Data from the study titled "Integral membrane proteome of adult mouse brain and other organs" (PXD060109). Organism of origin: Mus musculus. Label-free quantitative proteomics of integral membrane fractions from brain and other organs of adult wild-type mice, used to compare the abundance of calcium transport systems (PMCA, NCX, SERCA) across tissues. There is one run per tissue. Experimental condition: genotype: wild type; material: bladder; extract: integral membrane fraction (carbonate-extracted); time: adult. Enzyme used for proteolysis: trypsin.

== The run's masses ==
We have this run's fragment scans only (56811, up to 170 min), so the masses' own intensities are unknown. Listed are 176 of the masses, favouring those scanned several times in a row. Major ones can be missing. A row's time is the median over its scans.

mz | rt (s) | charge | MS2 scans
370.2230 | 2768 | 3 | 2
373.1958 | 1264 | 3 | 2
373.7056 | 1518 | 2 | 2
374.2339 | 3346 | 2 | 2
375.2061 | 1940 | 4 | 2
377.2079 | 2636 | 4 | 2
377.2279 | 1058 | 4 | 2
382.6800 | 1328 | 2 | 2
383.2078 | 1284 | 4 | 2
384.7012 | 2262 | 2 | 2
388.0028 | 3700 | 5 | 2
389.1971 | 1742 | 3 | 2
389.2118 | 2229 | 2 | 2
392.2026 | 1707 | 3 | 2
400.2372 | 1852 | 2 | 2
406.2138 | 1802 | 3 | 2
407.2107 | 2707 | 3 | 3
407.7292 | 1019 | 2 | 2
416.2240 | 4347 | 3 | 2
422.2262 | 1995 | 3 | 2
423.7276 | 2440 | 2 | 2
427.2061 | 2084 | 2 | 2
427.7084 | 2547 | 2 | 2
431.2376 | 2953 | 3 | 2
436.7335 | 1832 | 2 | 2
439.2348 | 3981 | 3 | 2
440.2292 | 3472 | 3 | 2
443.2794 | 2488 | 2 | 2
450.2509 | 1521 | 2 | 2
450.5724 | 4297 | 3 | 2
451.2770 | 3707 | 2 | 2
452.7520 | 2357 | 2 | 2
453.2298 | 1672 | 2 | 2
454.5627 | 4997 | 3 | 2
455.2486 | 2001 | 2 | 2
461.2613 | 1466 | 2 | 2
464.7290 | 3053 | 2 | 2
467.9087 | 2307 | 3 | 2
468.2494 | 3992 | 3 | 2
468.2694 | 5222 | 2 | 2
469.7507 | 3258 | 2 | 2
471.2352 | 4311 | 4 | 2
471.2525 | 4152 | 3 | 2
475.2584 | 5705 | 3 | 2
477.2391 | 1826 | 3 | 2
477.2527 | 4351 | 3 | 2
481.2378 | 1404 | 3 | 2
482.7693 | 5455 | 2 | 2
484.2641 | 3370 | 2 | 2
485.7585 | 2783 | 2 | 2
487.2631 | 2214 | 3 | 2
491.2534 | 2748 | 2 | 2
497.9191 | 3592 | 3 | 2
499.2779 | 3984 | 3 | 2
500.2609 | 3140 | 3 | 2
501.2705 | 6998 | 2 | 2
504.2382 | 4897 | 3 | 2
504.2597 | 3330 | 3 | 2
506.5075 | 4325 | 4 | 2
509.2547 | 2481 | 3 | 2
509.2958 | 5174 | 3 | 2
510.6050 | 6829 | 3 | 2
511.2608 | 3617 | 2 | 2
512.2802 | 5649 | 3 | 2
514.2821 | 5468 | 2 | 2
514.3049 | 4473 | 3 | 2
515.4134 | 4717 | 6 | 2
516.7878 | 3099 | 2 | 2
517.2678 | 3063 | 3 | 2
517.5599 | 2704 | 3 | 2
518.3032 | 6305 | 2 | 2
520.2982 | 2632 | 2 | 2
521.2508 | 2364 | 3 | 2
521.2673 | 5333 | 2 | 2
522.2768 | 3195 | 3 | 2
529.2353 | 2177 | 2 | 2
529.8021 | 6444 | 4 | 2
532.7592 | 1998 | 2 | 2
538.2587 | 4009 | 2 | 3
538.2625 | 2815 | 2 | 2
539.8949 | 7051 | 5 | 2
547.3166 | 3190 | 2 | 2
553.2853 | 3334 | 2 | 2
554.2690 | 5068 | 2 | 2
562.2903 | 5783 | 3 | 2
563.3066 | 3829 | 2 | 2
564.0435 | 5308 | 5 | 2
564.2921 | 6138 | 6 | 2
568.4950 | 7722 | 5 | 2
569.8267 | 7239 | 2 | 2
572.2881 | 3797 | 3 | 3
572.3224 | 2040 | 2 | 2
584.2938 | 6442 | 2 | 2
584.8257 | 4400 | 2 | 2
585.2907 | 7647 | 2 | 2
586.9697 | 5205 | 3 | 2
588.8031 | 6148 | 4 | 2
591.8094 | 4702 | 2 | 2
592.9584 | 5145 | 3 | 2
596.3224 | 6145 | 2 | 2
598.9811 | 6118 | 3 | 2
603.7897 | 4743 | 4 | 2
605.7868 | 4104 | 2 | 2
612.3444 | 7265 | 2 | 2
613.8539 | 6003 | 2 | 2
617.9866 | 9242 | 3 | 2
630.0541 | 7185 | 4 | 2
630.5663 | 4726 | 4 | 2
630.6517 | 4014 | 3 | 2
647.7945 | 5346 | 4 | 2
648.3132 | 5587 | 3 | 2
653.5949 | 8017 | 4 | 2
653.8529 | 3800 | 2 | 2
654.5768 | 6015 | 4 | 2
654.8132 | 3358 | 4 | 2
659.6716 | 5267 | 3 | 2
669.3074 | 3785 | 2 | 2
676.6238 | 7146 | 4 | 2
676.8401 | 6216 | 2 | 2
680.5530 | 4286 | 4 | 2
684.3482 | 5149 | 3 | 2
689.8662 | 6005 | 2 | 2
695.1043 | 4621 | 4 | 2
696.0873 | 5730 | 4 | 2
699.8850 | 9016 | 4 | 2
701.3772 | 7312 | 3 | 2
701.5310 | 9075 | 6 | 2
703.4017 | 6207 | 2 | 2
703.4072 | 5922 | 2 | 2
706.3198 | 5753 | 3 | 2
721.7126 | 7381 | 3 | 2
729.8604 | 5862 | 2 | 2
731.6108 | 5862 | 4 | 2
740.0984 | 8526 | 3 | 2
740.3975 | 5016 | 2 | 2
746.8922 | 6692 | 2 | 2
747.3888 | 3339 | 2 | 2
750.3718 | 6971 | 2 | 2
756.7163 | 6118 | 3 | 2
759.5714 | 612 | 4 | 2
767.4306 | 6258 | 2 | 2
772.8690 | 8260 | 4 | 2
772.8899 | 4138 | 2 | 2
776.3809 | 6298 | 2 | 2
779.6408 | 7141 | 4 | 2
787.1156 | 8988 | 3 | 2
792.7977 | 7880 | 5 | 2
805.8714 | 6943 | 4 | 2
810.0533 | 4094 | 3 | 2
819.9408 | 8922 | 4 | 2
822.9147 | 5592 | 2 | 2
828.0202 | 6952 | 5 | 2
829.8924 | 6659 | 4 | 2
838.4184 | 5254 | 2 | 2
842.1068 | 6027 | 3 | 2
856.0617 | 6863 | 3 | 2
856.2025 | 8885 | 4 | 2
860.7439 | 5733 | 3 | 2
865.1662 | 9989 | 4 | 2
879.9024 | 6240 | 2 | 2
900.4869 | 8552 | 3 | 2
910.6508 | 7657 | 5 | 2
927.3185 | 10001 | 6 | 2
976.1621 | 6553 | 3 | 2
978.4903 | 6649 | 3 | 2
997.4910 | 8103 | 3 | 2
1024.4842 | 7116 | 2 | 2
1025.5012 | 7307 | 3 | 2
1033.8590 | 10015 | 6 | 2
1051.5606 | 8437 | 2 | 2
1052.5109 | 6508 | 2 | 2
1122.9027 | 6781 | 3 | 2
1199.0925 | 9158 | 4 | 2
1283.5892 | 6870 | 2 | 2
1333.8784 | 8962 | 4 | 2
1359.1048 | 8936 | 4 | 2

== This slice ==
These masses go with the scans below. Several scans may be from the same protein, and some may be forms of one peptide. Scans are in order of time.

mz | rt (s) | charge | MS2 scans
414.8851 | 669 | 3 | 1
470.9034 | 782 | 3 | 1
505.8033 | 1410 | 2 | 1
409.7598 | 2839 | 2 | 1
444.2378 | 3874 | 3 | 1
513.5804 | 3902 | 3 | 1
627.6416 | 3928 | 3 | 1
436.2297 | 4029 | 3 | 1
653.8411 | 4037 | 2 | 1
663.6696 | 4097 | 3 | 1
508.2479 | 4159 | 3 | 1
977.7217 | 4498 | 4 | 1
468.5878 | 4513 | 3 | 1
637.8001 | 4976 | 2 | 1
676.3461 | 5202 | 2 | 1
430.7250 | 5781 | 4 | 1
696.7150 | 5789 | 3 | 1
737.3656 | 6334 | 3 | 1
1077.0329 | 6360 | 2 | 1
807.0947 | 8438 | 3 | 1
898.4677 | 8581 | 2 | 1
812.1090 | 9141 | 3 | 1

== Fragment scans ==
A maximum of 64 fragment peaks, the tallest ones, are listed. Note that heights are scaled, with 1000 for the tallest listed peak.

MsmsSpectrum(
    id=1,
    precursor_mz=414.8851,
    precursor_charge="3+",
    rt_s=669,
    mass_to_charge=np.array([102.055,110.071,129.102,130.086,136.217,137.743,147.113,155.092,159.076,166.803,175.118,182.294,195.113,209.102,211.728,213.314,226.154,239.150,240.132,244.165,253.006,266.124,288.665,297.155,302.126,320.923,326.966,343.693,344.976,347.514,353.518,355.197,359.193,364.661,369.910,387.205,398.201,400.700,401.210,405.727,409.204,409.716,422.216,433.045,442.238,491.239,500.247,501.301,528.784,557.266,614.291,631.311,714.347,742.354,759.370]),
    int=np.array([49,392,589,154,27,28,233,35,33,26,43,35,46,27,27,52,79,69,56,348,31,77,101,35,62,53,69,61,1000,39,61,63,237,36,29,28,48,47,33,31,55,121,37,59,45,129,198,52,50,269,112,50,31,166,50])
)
What each peak is:
- y1-H2O, 129.102
- y2, 244.165
- b5, 557.266
- y1, 147.113
- b9^2, 500.247
- b7, 742.354
- y1-NH3, 130.086
- b9-H2O^2, 491.239
- b6, 614.291
- y2-H2O, 226.154
- b2-NH3, 239.150
- y3-H2O, 355.197
- y6^2, 343.693
- prec-NH3^3, 409.204
- y4, 501.301
- imm(E), 102.055
- b4, 442.238
- y7^2, 401.210
Likeliest peptide: VREGDGQKEPK, probability 99%
Source protein: Supervillin (Svil, Q8K4L3)

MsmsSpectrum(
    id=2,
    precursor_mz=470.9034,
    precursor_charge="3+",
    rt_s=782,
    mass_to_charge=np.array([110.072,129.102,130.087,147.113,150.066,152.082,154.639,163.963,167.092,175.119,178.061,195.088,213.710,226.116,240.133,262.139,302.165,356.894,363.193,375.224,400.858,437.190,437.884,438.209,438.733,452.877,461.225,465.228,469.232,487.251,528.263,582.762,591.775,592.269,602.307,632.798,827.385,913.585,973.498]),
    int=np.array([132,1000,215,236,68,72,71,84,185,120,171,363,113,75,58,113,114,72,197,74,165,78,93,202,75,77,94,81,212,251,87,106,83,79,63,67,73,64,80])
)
What each peak is:
- y1-H2O, 129.102
- b2, 195.088
- y9^2, 487.251
- y1, 147.113
- y1-NH3, 130.087
- b4, 438.209
- a2, 167.092
- imm(H), 110.072
- y2, 262.139
- b9^2, 461.225
- prec-NH3^3, 465.228
- y9, 973.498
- y3, 375.224
- b12^2, 632.798
Likeliest peptide: GHKDPSGNKDLDK, probability 98%
Source protein: Supervillin (Svil, Q8K4L3)

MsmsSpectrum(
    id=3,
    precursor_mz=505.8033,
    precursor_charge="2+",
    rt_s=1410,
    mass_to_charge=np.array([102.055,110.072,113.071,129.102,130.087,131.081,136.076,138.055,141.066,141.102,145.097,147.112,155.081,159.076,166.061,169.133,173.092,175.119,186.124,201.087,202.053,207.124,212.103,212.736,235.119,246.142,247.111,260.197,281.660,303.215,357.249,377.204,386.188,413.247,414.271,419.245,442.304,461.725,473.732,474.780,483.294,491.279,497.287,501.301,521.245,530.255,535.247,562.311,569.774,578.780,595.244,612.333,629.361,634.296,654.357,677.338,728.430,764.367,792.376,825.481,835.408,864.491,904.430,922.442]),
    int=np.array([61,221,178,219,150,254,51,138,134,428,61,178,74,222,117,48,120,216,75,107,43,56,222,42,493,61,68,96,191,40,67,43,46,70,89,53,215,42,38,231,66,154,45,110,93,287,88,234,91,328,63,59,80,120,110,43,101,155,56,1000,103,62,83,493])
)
What each peak is:
- y8, 825.481
- y1-H2O, 129.102
- y1, 147.112
- y1-NH3, 130.087
- b6, 654.357
- y5, 501.301
- y7, 728.430
- y2, 260.197
- y4, 414.271
- y6, 629.361
- b1, 186.124
- y8^2, 413.247
- y3, 357.249
- y5-H2O, 483.294
- b8, 864.491
- y6-NH3, 612.333
- prec-NH3^2, 497.287
Likeliest peptide: [Carbamidomethyl]-KPVQSGPLK, probability 45%; alternatively K[Carbamidomethyl]PVQSGPLK, probability 45%
Source protein: MICOS complex subunit Mic60 (Immt, Q8CAQ8)

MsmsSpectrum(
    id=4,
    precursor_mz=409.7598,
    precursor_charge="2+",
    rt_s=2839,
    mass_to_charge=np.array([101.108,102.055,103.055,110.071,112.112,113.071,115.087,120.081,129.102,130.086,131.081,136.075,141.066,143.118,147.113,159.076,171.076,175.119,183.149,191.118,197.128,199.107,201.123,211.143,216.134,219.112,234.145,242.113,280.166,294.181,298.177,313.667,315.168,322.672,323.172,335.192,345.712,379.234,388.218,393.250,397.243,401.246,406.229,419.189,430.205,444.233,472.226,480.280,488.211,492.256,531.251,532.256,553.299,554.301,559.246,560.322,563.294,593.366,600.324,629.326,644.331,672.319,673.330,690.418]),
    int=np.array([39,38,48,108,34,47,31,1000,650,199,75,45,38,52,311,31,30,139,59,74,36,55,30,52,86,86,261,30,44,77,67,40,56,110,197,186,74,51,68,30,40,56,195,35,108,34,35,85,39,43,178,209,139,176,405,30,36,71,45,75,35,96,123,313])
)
What each peak is:
- imm(F), 120.081
- y1-H2O, 129.102
- y6, 690.418
- y1, 147.113
- y1-NH3, 130.086
- y4, 480.280
- y2, 294.181
- y6^2, 345.712
- y5, 593.366
- PLS internal, 298.177
- prec-NH3^2, 401.246
- PLS-H2O internal, 280.166
- PLSV internal, 397.243
- a1, 101.108
- y3, 393.250
Likeliest peptide: KPLSVFK, probability 99%
Source protein: Motile sperm domain-containing protein 2 (Mospd2, Q9CWP6)
Probably co-isolated: ASRDEIFATSK, charge 3, m/z 408.88; its peaks: b2 159.076, y2 234.145, y3 335.192, y4 406.229, b4 430.205, y5 553.299, b5 559.246

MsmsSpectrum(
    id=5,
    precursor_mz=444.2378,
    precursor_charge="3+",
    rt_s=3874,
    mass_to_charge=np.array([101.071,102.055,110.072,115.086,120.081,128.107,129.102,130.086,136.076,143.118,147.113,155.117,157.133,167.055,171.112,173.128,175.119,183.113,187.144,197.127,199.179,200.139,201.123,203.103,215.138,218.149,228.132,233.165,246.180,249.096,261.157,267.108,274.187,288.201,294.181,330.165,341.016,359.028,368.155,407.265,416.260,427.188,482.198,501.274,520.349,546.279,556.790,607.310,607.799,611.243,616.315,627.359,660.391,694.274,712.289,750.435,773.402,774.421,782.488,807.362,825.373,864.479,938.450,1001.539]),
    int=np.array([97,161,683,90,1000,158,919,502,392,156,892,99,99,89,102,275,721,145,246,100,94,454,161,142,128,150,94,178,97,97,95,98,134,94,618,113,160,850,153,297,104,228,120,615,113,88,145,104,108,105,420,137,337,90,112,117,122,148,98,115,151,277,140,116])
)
What each peak is:
- imm(F), 120.081
- y1-H2O, 129.102
- y1, 147.113
- imm(H), 110.072
- y2, 294.181
- y8^2, 501.274
- y1-NH3, 130.086
- y10^2, 616.315
- y3, 407.265
- y7, 864.479
- a2, 173.128
- TI-CO internal, 187.144
- LF-CO internal, 233.165
- imm(E), 102.055
- b2, 201.123
- TEH internal, 368.155
- y9-H2O^2, 556.790
- b2-H2O, 183.113
- TI internal, 215.138
- TEHN internal, 482.198
- y6, 750.435
- y8, 1001.539
- b3, 330.165
- y4, 520.349
- y10-NH3^2, 607.799
- y10-H2O^2, 607.310
- TI-H2O internal, 197.127
- EH internal, 267.108
- EH-H2O internal, 249.096
- LF internal, 261.157
Likeliest peptide: VTEHNETILFK, probability 99%
Source protein: Supervillin (Svil, Q8K4L3)

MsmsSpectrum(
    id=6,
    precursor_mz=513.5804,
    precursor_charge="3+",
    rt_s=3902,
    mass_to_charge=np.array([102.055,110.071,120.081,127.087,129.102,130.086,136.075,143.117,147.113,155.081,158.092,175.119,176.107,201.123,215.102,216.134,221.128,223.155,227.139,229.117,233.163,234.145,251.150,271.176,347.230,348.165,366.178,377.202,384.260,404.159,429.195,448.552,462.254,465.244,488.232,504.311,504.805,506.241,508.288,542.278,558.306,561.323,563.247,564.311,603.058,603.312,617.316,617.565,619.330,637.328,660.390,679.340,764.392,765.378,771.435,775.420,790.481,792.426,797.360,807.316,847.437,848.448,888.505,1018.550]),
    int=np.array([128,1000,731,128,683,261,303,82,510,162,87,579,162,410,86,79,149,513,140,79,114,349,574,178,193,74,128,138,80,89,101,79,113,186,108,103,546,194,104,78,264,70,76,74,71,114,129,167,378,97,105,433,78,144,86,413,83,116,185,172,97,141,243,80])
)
What each peak is:
- y1-H2O, 129.102
- y1, 147.113
- y5, 619.330
- y1-NH3, 130.086
- y4, 506.241
- b7, 807.316
- y3, 377.202
- imm(E), 102.055
- y4-H2O, 488.232
- y7, 847.437
- b7^2, 404.159
- b5, 563.247
Likeliest peptide: M[Oxidation]KSEAEDILETEK, probability 90%
Source protein: Plasminogen receptor (KT) (Plgrkt, Q9D3P8)
Probably co-isolated: HLDVVDLSK, charge 2, m/z 513.29; its peaks: y2 234.145, b2 251.150, y3 347.230, b3 366.178, y4 462.254, b4 465.244, y5 561.323, b5 564.311, y6 660.390, b6 679.340, y7 775.420, b7 792.426, y8 888.505

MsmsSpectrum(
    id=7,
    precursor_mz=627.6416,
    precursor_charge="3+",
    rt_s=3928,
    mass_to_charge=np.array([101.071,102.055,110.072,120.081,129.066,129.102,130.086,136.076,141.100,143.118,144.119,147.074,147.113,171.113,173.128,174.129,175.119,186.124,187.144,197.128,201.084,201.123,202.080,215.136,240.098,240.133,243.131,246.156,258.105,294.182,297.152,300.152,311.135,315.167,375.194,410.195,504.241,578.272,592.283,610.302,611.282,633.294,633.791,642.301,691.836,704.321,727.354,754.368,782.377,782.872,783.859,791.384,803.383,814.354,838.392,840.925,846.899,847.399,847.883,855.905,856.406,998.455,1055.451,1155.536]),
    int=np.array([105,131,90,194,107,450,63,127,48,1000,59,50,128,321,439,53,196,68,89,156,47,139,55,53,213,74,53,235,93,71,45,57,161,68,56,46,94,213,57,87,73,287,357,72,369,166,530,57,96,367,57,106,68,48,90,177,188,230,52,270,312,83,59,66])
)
What each peak is:
- a2, 143.118
- y13^2, 727.354
- y12^2, 691.836
- y14-NH3^2, 782.872
- y11-NH3^2, 633.791
- b2, 171.113
- y15^2 isotope, 856.406
- y15^2, 855.905
- y2, 246.156
- y15-NH3^2, 847.399
- y10^2, 578.272
- y1, 175.119
- y15-H2O^2, 846.899
- y6, 704.321
- imm(E), 102.055
- y14^2, 791.384
- imm(Q), 101.071
- y14-H2O^2, 782.377
- y4, 504.241
- imm(H), 110.072
- y11^2, 642.301
- y7, 803.383
- VQS internal, 315.167
- y10, 1155.536
- a2 isotope, 144.119
- b3, 300.152
- y3, 375.194
Likeliest peptide: GIEQAVQSH[Carbamidomethyl]AVAEEEAR, probability 70%
Source protein: MICOS complex subunit Mic60 (Immt, Q8CAQ8), if the peptide is right

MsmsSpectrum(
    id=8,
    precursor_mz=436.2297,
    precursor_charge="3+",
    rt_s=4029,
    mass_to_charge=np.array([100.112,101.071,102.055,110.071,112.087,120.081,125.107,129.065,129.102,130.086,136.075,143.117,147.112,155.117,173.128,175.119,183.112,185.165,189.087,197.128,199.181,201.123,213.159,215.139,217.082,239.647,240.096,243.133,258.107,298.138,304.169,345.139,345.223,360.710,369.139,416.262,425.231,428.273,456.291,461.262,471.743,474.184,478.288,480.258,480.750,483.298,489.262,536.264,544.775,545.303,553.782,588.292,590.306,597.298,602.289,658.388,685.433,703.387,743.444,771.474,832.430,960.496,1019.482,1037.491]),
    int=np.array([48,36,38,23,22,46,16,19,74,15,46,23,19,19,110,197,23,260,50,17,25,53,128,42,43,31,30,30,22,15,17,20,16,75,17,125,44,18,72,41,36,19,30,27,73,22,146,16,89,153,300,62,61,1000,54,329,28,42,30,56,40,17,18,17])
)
What each peak is:
- y9^2, 597.298
- y8^2, 553.782
- y1, 175.119
- y7^2, 489.262
- a2, 173.128
- y8-H2O^2, 544.775
- y5^2, 360.710
- y7-NH3^2, 480.750
- y9-H2O^2, 588.292
- y4-NH3, 590.306
- b2, 201.123
- SE-CO internal, 189.087
- imm(F), 120.081
- y6^2, 425.231
- SE internal, 217.082
- EL-CO internal, 215.139
- y5-NH3, 703.387
- y3-NH3, 461.262
- y6-NH3, 832.430
- imm(E), 102.055
- imm(Q), 101.071
- y3^2, 239.647
- EL internal, 243.133
- y3, 478.288
- EQ-H2O internal, 240.096
- y7-H2O^2, 480.258
- b2-H2O, 183.112
- imm(R-NH3), 112.087
- EQ internal, 258.107
- SEQ internal, 345.139
- SEQE internal, 474.184
- y4^2, 304.169
- y7-NH3, 960.496
Likeliest peptide: LSEQELEFRR, probability 99%
Source protein: MICOS complex subunit Mic60 (Immt, Q8CAQ8)

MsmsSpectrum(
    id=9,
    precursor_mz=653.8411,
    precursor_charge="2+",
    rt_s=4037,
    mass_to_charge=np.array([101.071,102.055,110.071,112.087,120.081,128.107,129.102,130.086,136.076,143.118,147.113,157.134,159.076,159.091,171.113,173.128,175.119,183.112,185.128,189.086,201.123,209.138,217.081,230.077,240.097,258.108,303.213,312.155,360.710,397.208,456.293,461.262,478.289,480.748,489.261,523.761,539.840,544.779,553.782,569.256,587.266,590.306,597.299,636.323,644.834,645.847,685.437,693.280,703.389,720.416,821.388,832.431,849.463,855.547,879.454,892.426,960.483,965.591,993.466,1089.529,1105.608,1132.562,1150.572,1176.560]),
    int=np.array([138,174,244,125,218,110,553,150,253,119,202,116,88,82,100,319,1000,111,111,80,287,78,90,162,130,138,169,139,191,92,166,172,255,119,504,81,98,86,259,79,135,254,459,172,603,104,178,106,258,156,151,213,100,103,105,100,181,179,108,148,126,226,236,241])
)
Same neutral mass as scan 8, at another charge and at about the same time. Recurring here: that scan's b2, y1, y3, y5^2, y7^2, y8^2 and y9^2.
What each peak is:
- y1, 175.119
- prec-H2O^2, 644.834
- y7^2, 489.261
- y9^2, 597.299
- a2, 173.128
- b2, 201.123
- y8^2, 553.782
- y5-NH3, 703.389
- y3, 478.289
- y4-NH3, 590.306
- y9-NH3, 1176.560
- b9, 1132.562
- imm(F), 120.081
- y6-NH3, 832.431
- y5^2, 360.710
- y7-NH3, 960.483
- imm(E), 102.055
- y3-NH3, 461.262
- y5, 720.416
- y8-NH3, 1089.529
- b3-H2O, 312.155
- EQ internal, 258.108
- imm(Q), 101.071
- b5, 587.266
- EQ-H2O internal, 240.097
- imm(R-NH3), 112.087
- y7-NH3^2, 480.748
- b2-H2O, 183.112
- y6, 849.463
- SE internal, 217.081
- y8-H2O^2, 544.779
- SE-CO internal, 189.086
- b5-H2O, 569.256
Likeliest peptide: LSEQELEFRR, probability 99%
Source protein: MICOS complex subunit Mic60 (Immt, Q8CAQ8)

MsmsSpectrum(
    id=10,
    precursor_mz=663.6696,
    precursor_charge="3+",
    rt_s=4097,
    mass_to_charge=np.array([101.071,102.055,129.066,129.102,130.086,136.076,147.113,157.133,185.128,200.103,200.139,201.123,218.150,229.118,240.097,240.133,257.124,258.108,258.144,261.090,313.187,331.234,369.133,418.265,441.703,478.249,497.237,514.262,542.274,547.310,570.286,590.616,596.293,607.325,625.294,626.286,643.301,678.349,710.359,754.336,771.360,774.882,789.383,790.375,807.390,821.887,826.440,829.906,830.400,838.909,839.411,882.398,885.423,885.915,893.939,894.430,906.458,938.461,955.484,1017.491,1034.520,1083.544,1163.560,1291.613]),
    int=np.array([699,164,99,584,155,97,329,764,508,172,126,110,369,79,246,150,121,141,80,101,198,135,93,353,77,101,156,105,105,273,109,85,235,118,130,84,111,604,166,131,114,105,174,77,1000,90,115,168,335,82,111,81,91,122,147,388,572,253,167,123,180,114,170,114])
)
What each peak is:
- y7, 807.390
- a2, 157.133
- imm(Q), 101.071
- y6, 678.349
- y1-H2O, 129.102
- y8, 906.458
- b2, 185.128
- y15-NH3^2, 894.430
- y2, 218.150
- y4, 418.265
- y14-NH3^2, 830.400
- y1, 147.113
- y5, 547.310
- y16^2, 938.461
- QE-H2O internal, 240.097
- b3, 313.187
- y9, 1034.520
- y7-H2O, 789.383
- AQ internal, 200.103
- y10, 1163.560
- y14-H2O^2, 829.906
- b8, 955.484
- y12^2, 710.359
- imm(E), 102.055
- y1-NH3, 130.086
- EK-H2O internal, 240.133
- y15-H2O^2, 893.939
- QE internal, 258.108
- y3, 331.234
- y2-H2O, 200.139
- y9-NH3, 1017.491
- QQ internal, 257.124
- b7, 826.440
- b9, 1083.544
- y11, 1291.613
- y14^2 isotope, 839.411
- y2-NH3, 201.123
- b5, 570.286
- y13^2, 774.882
- QQEK internal, 514.262
- b9^2, 542.274
- EM internal, 261.090
- b8^2, 478.249
- y14^2, 838.909
- EK internal, 258.144
- VE internal, 229.118
Likeliest peptide: LAQQEKQEQVEMESLAK, probability 99%
Source protein: MICOS complex subunit Mic60 (Immt, Q8CAQ8)

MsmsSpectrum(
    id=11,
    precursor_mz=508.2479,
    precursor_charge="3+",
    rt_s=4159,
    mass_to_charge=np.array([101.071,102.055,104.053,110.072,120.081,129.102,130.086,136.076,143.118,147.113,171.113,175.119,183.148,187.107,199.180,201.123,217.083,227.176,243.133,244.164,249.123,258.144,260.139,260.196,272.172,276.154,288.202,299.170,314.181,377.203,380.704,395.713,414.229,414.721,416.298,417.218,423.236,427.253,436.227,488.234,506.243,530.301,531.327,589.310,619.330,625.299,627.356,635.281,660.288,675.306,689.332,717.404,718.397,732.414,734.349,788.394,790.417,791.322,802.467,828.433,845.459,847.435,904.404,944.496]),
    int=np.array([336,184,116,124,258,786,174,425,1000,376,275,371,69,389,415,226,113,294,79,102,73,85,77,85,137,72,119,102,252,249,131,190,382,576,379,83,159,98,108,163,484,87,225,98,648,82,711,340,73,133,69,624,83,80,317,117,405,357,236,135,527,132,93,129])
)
Against scan 6, the neutral mass is about 16.00 Da lighter. Shared peaks include scan 6's y1, y3, y4, y5 and y7. Moved by the same mass: that scan's b7 to 791.322.
What each peak is:
- y1-H2O, 129.102
- y5, 619.330
- y4, 506.243
- y1, 147.113
- b7, 791.322
- y3, 377.203
- imm(E), 102.055
- y1-NH3, 130.086
- y4-H2O, 488.234
- y7, 847.435
- imm(M), 104.053
- b8, 904.404
- y2-H2O, 258.144
- y6, 732.414
- b2, 260.139
- y2, 276.154
Likeliest peptide: MKSEAEDILETEK, probability 99%
Source protein: Plasminogen receptor (KT) (Plgrkt, Q9D3P8)

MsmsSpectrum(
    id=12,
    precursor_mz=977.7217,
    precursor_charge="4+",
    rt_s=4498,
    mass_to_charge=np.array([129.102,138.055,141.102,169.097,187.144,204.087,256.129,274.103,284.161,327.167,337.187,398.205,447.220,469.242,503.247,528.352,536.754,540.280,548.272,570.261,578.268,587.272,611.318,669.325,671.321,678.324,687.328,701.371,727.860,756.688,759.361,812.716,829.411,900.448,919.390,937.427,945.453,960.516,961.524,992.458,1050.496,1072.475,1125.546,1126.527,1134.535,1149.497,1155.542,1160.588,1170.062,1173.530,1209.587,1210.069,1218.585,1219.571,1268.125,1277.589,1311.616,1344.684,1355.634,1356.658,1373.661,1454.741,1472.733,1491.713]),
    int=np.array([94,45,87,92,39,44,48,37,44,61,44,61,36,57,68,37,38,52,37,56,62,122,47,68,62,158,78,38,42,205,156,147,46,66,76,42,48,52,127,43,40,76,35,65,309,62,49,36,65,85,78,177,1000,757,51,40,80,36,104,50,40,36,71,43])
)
What each peak is:
- y22^2, 1218.585
- y20^2, 1134.535
- y20^3, 756.688
- y22-NH3^2, 1210.069
- b15-H2O^2, 678.324
- y7, 759.361
- y22^3, 812.716
- b13^2, 587.272
- b15-H2O, 1355.634
- y1-H2O, 129.102
- PA internal, 169.097
- PA-CO internal, 141.102
- b13, 1173.530
- y24^2, 1311.616
- b15^2, 687.328
- y22-H2O^2, 1209.587
- b12, 1072.475
- y8, 919.390
- b16, 1472.733
- b5, 503.247
- b10, 900.448
- y21^2, 1170.062
- b13-H2O^2, 578.268
- y10, 1149.497
- b7-H2O^2, 327.167
- PASAA internal, 398.205
- y23^2, 1268.125
- b13-H2O, 1155.542
- PAS internal, 256.129
- b9, 829.411
- PAPA internal, 337.187
- SVP internal, 284.161
- y17-NH3^2, 992.458
- y13, 1491.713
- b16-H2O^2, 727.860
- b15, 1373.661
- y18^2, 1050.496
- y11, 1277.589
- b12^2, 536.754
- GDT internal, 274.103
- y5, 548.272
- y4, 447.220
- b16-H2O, 1454.741
- y20-H2O^2, 1125.546
Likeliest peptide: TKGDTPASAAGDTLSVPAPAVQHEDTIKTEC[Carbamidomethyl]PNTNEGK, probability 90%
Source protein: a variant or close relative of MICOS complex subunit Mic60 (Immt, Q8CAQ8)

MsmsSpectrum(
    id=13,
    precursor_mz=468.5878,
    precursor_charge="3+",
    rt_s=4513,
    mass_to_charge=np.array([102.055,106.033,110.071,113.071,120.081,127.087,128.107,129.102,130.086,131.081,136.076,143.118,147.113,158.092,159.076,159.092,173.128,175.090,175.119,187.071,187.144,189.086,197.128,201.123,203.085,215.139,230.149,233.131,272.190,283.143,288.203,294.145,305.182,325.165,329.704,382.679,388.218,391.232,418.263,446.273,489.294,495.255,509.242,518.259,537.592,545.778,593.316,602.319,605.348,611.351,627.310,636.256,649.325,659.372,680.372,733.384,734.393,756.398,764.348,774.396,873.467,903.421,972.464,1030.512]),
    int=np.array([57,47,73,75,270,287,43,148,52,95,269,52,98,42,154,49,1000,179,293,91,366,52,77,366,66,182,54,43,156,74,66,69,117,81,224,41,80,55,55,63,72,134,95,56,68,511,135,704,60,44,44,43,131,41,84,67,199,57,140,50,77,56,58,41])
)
What each peak is:
- a2, 173.128
- y10^2, 602.319
- y9^2, 545.778
- LT-CO internal, 187.144
- b2, 201.123
- y1, 175.119
- y5^2, 329.704
- LT internal, 215.139
- y4^2, 272.190
- y10-H2O^2, 593.316
- y8^2, 495.255
- b9^2, 509.242
- LT-H2O internal, 197.128
- y8-NH3, 972.464
- imm(E), 102.055
- y6-NH3, 756.398
- TS internal, 189.086
- y1-NH3, 158.092
Likeliest peptide: SLLTSEDDRLVR, probability 99%
Source protein: Supervillin (Svil, Q8K4L3)

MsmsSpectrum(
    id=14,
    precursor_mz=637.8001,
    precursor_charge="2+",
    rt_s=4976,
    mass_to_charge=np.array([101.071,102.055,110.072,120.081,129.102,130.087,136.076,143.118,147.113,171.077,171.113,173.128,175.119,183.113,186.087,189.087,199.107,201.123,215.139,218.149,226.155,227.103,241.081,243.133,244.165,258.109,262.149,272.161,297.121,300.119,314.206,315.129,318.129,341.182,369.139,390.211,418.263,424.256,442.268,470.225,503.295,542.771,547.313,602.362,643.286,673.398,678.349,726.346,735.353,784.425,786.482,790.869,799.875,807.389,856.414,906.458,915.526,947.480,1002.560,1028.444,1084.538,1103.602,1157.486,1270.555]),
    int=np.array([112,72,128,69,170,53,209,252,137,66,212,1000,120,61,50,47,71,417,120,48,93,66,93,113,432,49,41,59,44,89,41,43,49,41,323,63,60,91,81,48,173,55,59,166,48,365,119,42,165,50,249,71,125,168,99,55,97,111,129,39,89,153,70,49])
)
Relative to scan 10, the neutral mass is about 714.40 Da lighter. Shared peaks include scan 10's y1, y2, y4, y5, y6, y7 and y8. Moved by the same mass: scan 10's b8 to 241.081 (b2 here), b9 to 369.139 (b3 here).
What each peak is:
- y2-NH3, 201.123
- b3, 369.139
- y1-H2O, 129.102
- y7, 807.389
- y1, 147.113
- y6, 678.349
- imm(Q), 101.071
- b2, 241.081
- imm(E), 102.055
- y4, 418.263
- y5, 547.313
- y8, 906.458
- y1-NH3, 130.087
- y2, 218.149
- y3-NH3, 314.206
Likeliest peptide: [Gln->pyro-Glu]-QEQVEMESLAK, probability 99%
Source protein: MICOS complex subunit Mic60 (Immt, Q8CAQ8)
Probably co-isolated: AVTSEIAVLQSR, charge 2, m/z 637.36; its peaks: b2 171.113, y1 175.119, y2 262.149, b3 272.161, y3 390.211, y4 503.295, y5 602.362, y6 673.398, y7 786.482, y8 915.526, y9 1002.560, y10 1103.602

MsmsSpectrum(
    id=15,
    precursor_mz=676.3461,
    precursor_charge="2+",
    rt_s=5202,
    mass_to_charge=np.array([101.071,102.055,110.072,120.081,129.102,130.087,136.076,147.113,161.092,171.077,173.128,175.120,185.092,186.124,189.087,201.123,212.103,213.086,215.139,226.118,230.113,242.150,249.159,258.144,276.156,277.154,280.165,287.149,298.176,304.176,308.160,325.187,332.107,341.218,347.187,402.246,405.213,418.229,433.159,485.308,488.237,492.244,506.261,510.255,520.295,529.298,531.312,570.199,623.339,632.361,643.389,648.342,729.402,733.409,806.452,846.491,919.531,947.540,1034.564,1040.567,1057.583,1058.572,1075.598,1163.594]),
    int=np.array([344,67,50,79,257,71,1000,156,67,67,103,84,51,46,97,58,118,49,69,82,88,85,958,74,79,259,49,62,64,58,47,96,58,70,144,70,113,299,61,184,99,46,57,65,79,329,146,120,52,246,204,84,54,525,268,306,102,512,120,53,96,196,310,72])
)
What each peak is:
- imm(Y), 136.076
- imm(Q), 101.071
- y6, 806.452
- y5, 643.389
- y8, 1034.564
- YLQ internal, 405.213
- y7, 919.531
- b2, 189.087
- y1, 175.120
- y9, 1163.594
- y3, 402.246
- b2-H2O, 171.077
- imm(E), 102.055
- a2, 161.092
- b4, 433.159
- SED internal, 332.107
Likeliest peptide: TSEDLYLQLNR, probability 99%
Source protein: Motile sperm domain-containing protein 2 (Mospd2, Q9CWP6)

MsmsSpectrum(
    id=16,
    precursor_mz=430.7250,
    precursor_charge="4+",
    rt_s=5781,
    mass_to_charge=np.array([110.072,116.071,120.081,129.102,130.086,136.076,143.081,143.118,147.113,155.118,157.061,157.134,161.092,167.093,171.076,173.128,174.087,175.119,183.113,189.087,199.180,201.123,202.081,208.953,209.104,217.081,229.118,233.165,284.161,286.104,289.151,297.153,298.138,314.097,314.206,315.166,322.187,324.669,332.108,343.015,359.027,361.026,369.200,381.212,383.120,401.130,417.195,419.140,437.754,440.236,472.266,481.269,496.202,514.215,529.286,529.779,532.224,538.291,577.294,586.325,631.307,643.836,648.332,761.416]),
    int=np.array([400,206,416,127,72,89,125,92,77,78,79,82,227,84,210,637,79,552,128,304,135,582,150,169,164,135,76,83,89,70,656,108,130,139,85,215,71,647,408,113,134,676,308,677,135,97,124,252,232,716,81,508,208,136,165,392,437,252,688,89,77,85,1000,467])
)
What each peak is:
- y5, 648.332
- y3, 440.236
- y4, 577.294
- y6^2, 381.212
- y4^2, 289.151
- y5^2, 324.669
- a2, 173.128
- b2, 201.123
- y1, 175.119
- y8^2, 481.269
- y6, 761.416
- b5, 532.224
- TDD internal, 332.108
- imm(H), 110.072
- y9-NH3^2, 529.779
- y2, 369.200
- ST internal, 189.087
- STDD internal, 419.140
- y9^2, 538.291
- y7^2, 437.754
- ST-CO internal, 161.092
- LNS internal, 315.166
- ST-H2O internal, 171.076
- y9-H2O^2, 529.286
- AH internal, 209.104
- NS internal, 202.081
- TDD-H2O internal, 314.097
- b5-H2O, 514.215
- TD internal, 217.081
- b2-H2O, 183.113
- b4, 417.195
- LNS-H2O internal, 297.153
- b3-H2O, 284.161
- y10-NH3^2, 586.325
- y11-NH3^2, 643.836
- SLI internal, 314.206
- y8-H2O^2, 472.266
- NS-CO internal, 174.087
- y5-NH3, 631.307
- DL internal, 229.118
- IAH internal, 322.187
Likeliest peptide: LSTDDLNSLIAHAH[Carbamidomethyl]R, probability 90%
Source protein: MICOS complex subunit Mic60 (Immt, Q8CAQ8)

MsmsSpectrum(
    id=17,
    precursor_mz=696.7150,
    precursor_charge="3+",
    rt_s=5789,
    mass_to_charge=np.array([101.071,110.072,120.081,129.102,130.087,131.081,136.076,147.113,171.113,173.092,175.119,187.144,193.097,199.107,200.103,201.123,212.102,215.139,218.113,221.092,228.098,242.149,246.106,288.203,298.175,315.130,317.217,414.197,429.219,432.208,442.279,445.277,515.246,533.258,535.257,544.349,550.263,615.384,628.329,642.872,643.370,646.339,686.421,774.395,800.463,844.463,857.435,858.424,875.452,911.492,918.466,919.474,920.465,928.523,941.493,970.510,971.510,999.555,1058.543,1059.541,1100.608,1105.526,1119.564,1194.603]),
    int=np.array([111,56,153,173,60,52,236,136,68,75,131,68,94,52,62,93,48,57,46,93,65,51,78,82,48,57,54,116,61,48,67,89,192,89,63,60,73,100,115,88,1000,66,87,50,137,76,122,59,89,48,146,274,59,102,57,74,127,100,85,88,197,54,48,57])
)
What each peak is:
- y11, 1100.608
- b5-H2O, 515.246
- y1-H2O, 129.102
- y8, 800.463
- y1, 147.113
- b9-NH3, 971.510
- b8-H2O, 857.435
- b4-H2O, 414.197
- b6-H2O, 628.329
- imm(Q), 101.071
- y9, 928.523
- y6, 615.384
- y10, 999.555
- b5, 533.258
- y4, 445.277
- b8, 875.452
- y7, 686.421
- b2, 246.106
- b9-H2O, 970.510
- b6, 646.339
- b2-H2O, 228.098
- y1-NH3, 130.087
- y5, 544.349
- b8-NH3, 858.424
- b3-H2O, 315.130
- y3, 317.217
- a1, 131.081
- AAV internal, 242.149
- b7, 774.395
- b4, 432.208
- y9-NH3, 911.492
- a2, 218.113
Likeliest peptide: [Carbamidomethyl]-TSSVTLQTITAQNAAVQAVK, probability 65%
Source protein: MICOS complex subunit Mic60 (Immt, Q8CAQ8), if the peptide is right

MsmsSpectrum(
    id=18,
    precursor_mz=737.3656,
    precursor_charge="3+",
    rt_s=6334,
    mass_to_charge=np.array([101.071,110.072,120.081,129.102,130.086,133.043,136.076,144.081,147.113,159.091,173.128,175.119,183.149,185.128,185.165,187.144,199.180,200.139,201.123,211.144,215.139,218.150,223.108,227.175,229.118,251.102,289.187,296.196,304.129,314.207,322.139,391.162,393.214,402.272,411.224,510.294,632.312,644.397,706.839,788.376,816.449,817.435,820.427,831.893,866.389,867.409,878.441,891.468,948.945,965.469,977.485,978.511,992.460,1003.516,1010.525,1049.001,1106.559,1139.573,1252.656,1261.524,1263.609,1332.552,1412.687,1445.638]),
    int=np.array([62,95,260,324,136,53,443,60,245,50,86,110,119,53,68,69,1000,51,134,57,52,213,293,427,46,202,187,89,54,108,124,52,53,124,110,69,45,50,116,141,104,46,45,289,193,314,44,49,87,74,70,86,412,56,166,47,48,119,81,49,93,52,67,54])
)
What each peak is:
- a2, 199.180
- imm(Y), 136.076
- b2, 227.175
- y17^2, 992.460
- y1-H2O, 129.102
- y15^2, 867.409
- SY-CO internal, 223.108
- y14^2, 831.893
- y1, 147.113
- y2, 218.150
- SY internal, 251.102
- y3, 289.187
- y9, 1010.525
- y13^2, 788.376
- y1-NH3, 130.086
- y2-NH3, 201.123
- SYA internal, 322.139
- y4, 402.272
- y10, 1139.573
- y12^2, 706.839
- b3, 314.207
- y8, 816.449
- imm(H), 110.072
- b3-H2O, 296.196
- y16^2, 948.945
- y11, 1252.656
- y12, 1412.687
- SYA-H2O internal, 304.129
- imm(C(cam)), 133.043
- LA internal, 185.128
- y2-H2O, 200.139
- y6, 644.397
- y18^2, 1049.001
- DL internal, 229.118
Likeliest peptide: LLSYASYC[Carbamidomethyl]IEH[Carbamidomethyl]GDLELAAK, probability 65%; alternatively LLSYASYC[Carbamidomethyl]IEHGD[Carbamidomethyl]LELAAK, probability 10%
Source protein: MICOS complex subunit Mic60 (Immt, Q8CAQ8), if the peptide is right

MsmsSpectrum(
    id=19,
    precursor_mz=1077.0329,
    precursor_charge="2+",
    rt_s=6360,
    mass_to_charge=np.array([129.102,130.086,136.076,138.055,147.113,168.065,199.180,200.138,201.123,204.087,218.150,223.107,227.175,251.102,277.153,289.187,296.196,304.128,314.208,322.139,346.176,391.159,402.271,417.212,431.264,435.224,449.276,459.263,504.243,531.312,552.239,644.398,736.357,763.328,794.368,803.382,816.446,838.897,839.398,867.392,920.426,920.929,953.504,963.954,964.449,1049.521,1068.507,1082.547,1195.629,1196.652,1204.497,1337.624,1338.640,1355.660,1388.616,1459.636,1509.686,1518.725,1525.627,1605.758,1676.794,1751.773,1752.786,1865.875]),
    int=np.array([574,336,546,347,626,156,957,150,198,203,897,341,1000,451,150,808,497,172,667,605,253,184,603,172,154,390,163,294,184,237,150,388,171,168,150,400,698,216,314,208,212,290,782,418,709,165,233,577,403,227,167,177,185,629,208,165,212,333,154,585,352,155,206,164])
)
What each peak is:
- b2, 227.175
- a2, 199.180
- y2, 218.150
- y3, 289.187
- y9, 953.504
- y17^2 isotope, 964.449
- y8, 816.446
- b3, 314.208
- y12, 1355.660
- y1, 147.113
- SYA internal, 322.139
- y4, 402.271
- y14, 1605.758
- y10, 1082.547
- y1-H2O, 129.102
- imm(Y), 136.076
- b3-H2O, 296.196
- SY internal, 251.102
- y17^2, 963.954
- y11, 1195.629
- y14^2, 803.382
- LSYA internal, 435.224
- y6, 644.398
- y15, 1676.794
- SY-CO internal, 223.107
- y1-NH3, 130.086
- y13, 1518.725
- y15^2 isotope, 839.398
- b4-H2O, 459.263
- y16^2 isotope, 920.929
- y5, 531.312
- y15^2, 838.897
- y16^2, 920.426
- b15-H2O^2, 867.392
- y2-NH3, 201.123
- y12-NH3, 1338.640
- b11, 1337.624
- SYA-H2O internal, 304.128
- y2-H2O, 200.138
Likeliest peptide: LLSYASYC[Carbamidomethyl]IEHGDLELAAK, probability 99%
Source protein: MICOS complex subunit Mic60 (Immt, Q8CAQ8)

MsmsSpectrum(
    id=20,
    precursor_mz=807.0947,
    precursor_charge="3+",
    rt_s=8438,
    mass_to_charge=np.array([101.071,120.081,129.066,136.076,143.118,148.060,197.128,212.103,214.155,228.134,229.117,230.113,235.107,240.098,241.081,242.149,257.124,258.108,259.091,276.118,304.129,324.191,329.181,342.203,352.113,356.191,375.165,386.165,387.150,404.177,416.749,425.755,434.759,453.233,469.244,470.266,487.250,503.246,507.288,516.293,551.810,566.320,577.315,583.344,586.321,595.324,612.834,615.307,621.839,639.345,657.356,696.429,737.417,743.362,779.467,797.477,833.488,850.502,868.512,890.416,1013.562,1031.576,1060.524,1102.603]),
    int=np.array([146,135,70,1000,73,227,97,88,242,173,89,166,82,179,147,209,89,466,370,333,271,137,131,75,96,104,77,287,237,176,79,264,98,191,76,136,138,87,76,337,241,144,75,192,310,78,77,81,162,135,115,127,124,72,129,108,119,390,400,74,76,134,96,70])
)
What each peak is:
- imm(Y), 136.076
- y2-H2O, 258.108
- b8, 868.512
- b8-H2O, 850.502
- y2-NH3, 259.091
- y2, 276.118
- y3-H2O, 386.165
- a2, 214.155
- y3-NH3, 387.150
- y1, 148.060
- b2, 242.149
- b5, 583.344
- b4-NH3, 453.233
- y3, 404.177
- QV internal, 228.134
- TQ internal, 230.113
- a1, 101.071
- b5-NH3, 566.320
- b3-NH3, 324.191
- b9, 1031.576
- TQV internal, 329.181
- b7-H2O, 779.467
- b6, 696.429
- b7, 797.477
- QVQ internal, 356.191
- y10, 1060.524
- VE internal, 229.117
- QQ internal, 257.124
- TQ-H2O internal, 212.103
- y4, 503.246
- AY internal, 235.107
- b9-H2O, 1013.562
- IVE internal, 342.203
- y8, 890.416
- b10, 1102.603
Likeliest peptide: QIVEILTAYASAVGIGTTQVQQE, probability 99%
Source protein: MICOS complex subunit Mic60 (Immt, Q8CAQ8)

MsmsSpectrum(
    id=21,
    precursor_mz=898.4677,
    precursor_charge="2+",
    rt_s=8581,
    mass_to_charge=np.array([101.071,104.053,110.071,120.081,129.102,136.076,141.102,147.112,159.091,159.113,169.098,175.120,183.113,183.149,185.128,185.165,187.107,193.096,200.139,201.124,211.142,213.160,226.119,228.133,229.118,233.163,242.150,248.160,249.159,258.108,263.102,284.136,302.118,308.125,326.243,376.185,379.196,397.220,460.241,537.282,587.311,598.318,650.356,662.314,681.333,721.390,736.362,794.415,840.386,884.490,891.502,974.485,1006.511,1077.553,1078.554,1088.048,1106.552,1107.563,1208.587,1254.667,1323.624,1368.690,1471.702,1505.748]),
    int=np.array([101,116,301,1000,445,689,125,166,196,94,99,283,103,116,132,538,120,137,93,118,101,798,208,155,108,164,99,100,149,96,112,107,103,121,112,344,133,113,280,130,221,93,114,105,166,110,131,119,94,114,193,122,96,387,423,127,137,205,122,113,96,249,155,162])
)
What each peak is:
- imm(F), 120.081
- b2, 213.160
- a2, 185.165
- y1-H2O, 129.102
- y9 isotope, 1078.554
- y9, 1077.553
- IFD internal, 376.185
- imm(W), 159.091
- y6, 681.333
- y1, 147.112
- y10, 1208.587
- y7, 794.415
- imm(M), 104.053
- PWI internal, 397.220
- b3, 326.243
- y11^2, 662.314
- y11, 1323.624
Likeliest peptide: IVIFDMPWIMNAAFK, probability 99%
Source protein: Motile sperm domain-containing protein 2 (Mospd2, Q9CWP6)

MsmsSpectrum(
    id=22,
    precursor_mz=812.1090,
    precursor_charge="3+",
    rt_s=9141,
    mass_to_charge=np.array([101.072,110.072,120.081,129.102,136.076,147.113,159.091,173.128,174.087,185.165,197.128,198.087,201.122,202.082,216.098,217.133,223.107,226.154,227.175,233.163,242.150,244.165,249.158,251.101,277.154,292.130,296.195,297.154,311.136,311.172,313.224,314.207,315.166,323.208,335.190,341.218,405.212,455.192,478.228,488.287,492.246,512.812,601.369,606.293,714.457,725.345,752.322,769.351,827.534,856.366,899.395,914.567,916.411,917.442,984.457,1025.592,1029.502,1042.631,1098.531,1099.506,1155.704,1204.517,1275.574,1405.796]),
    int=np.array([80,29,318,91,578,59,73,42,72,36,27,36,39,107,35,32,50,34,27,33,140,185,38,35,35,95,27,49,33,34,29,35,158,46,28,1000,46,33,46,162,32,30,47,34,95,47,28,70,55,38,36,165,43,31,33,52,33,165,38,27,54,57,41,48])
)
What each peak is:
- y3, 341.218
- imm(Y), 136.076
- imm(F), 120.081
- y2, 244.165
- y8, 914.567
- y9, 1042.631
- y4, 488.287
- b3, 315.166
- LQ internal, 242.150
- b2, 202.082
- YQ internal, 292.130
- y6, 714.457
- y1-H2O, 129.102
- imm(Q), 101.072
- a2, 174.087
- b6, 769.351
- y1, 147.113
- y7, 827.534
- y10, 1155.704
- y9-NH3, 1025.592
- SY-CO internal, 223.107
- b3-H2O, 297.154
- y12, 1405.796
- y5, 601.369
- LYQ internal, 405.212
- y3-H2O, 323.208
- b4, 478.228
- b7, 916.411
- SL-CO internal, 173.128
- SL internal, 201.122
- b9-H2O, 1098.531
- LY-CO internal, 249.158
- b7-NH3, 899.395
- QS-H2O internal, 198.087
- QS internal, 216.098
- SY internal, 251.101
- SLL internal, 314.207
- LY internal, 277.154
- b5, 606.293
- y2-H2O, 226.154
- YQY internal, 455.192
- YF internal, 311.136
- b8, 1029.502
- SLYQ internal, 492.246
- y9-H2O^2, 512.812
- b6-NH3, 752.322
- SLL-H2O internal, 296.195
- b9-NH3, 1099.506
- LL internal, 227.175
Likeliest peptide: NSLYQYFLSYLQSLLLFPPK, probability 99%
Source protein: MICOS complex subunit Mic60 (Immt, Q8CAQ8)

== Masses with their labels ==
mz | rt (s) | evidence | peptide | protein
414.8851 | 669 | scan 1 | VREGDGQKEPK | Svil
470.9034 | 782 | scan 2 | GHKDPSGNKDLDK | Svil
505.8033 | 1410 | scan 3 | [Carbamidomethyl]-KPVQSGPLK (site uncertain) | Immt
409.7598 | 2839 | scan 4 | KPLSVFK | Mospd2
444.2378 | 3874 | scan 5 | VTEHNETILFK | Svil
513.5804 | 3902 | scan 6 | M[Oxidation]KSEAEDILETEK | Plgrkt
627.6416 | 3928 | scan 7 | GIEQAVQSH[Carbamidomethyl]AVAEEEAR (uncertain) | Immt, if the peptide is right
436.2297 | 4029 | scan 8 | LSEQELEFRR | Immt
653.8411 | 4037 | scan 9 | LSEQELEFRR | Immt
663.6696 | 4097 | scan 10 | LAQQEKQEQVEMESLAK | Immt
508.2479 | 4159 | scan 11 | MKSEAEDILETEK | Plgrkt
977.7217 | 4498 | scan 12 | TKGDTPASAAGDTLSVPAPAVQHEDTIKTEC[Carbamidomethyl]PNTNEGK | a variant or close relative of Immt
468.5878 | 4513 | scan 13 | SLLTSEDDRLVR | Svil
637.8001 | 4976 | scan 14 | [Gln->pyro-Glu]-QEQVEMESLAK | Immt
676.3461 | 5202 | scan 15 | TSEDLYLQLNR | Mospd2
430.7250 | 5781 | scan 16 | LSTDDLNSLIAHAH[Carbamidomethyl]R | Immt
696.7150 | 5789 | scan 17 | [Carbamidomethyl]-TSSVTLQTITAQNAAVQAVK (uncertain) | Immt, if the peptide is right
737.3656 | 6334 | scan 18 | LLSYASYC[Carbamidomethyl]IEH[Carbamidomethyl]GDLELAAK (uncertain) | Immt, if the peptide is right
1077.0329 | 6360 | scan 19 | LLSYASYC[Carbamidomethyl]IEHGDLELAAK | Immt
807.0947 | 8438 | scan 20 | QIVEILTAYASAVGIGTTQVQQE | Immt
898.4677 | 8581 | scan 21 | IVIFDMPWIMNAAFK | Mospd2
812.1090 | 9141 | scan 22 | NSLYQYFLSYLQSLLLFPPK | Immt

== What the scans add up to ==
- Scans 1, 2, 5 and 13: 4 peptides of Supervillin (Svil, Q8K4L3). These scans cover residues 422-446, 942-952 and 1622-1632 of its 2170 residues.
- Scans 3, 8, 9, 10, 12, 14, 16, 19, 20 and 22: 9 peptides of MICOS complex subunit Mic60 (Immt, Q8CAQ8) or of its close relatives. Scans 7, 17 and 18 may belong here too.
- Scans 4, 15 and 21: 3 peptides of Motile sperm domain-containing protein 2 (Mospd2, Q9CWP6). These scans cover residues 182-196, 318-324 and 466-476 of its 518 residues.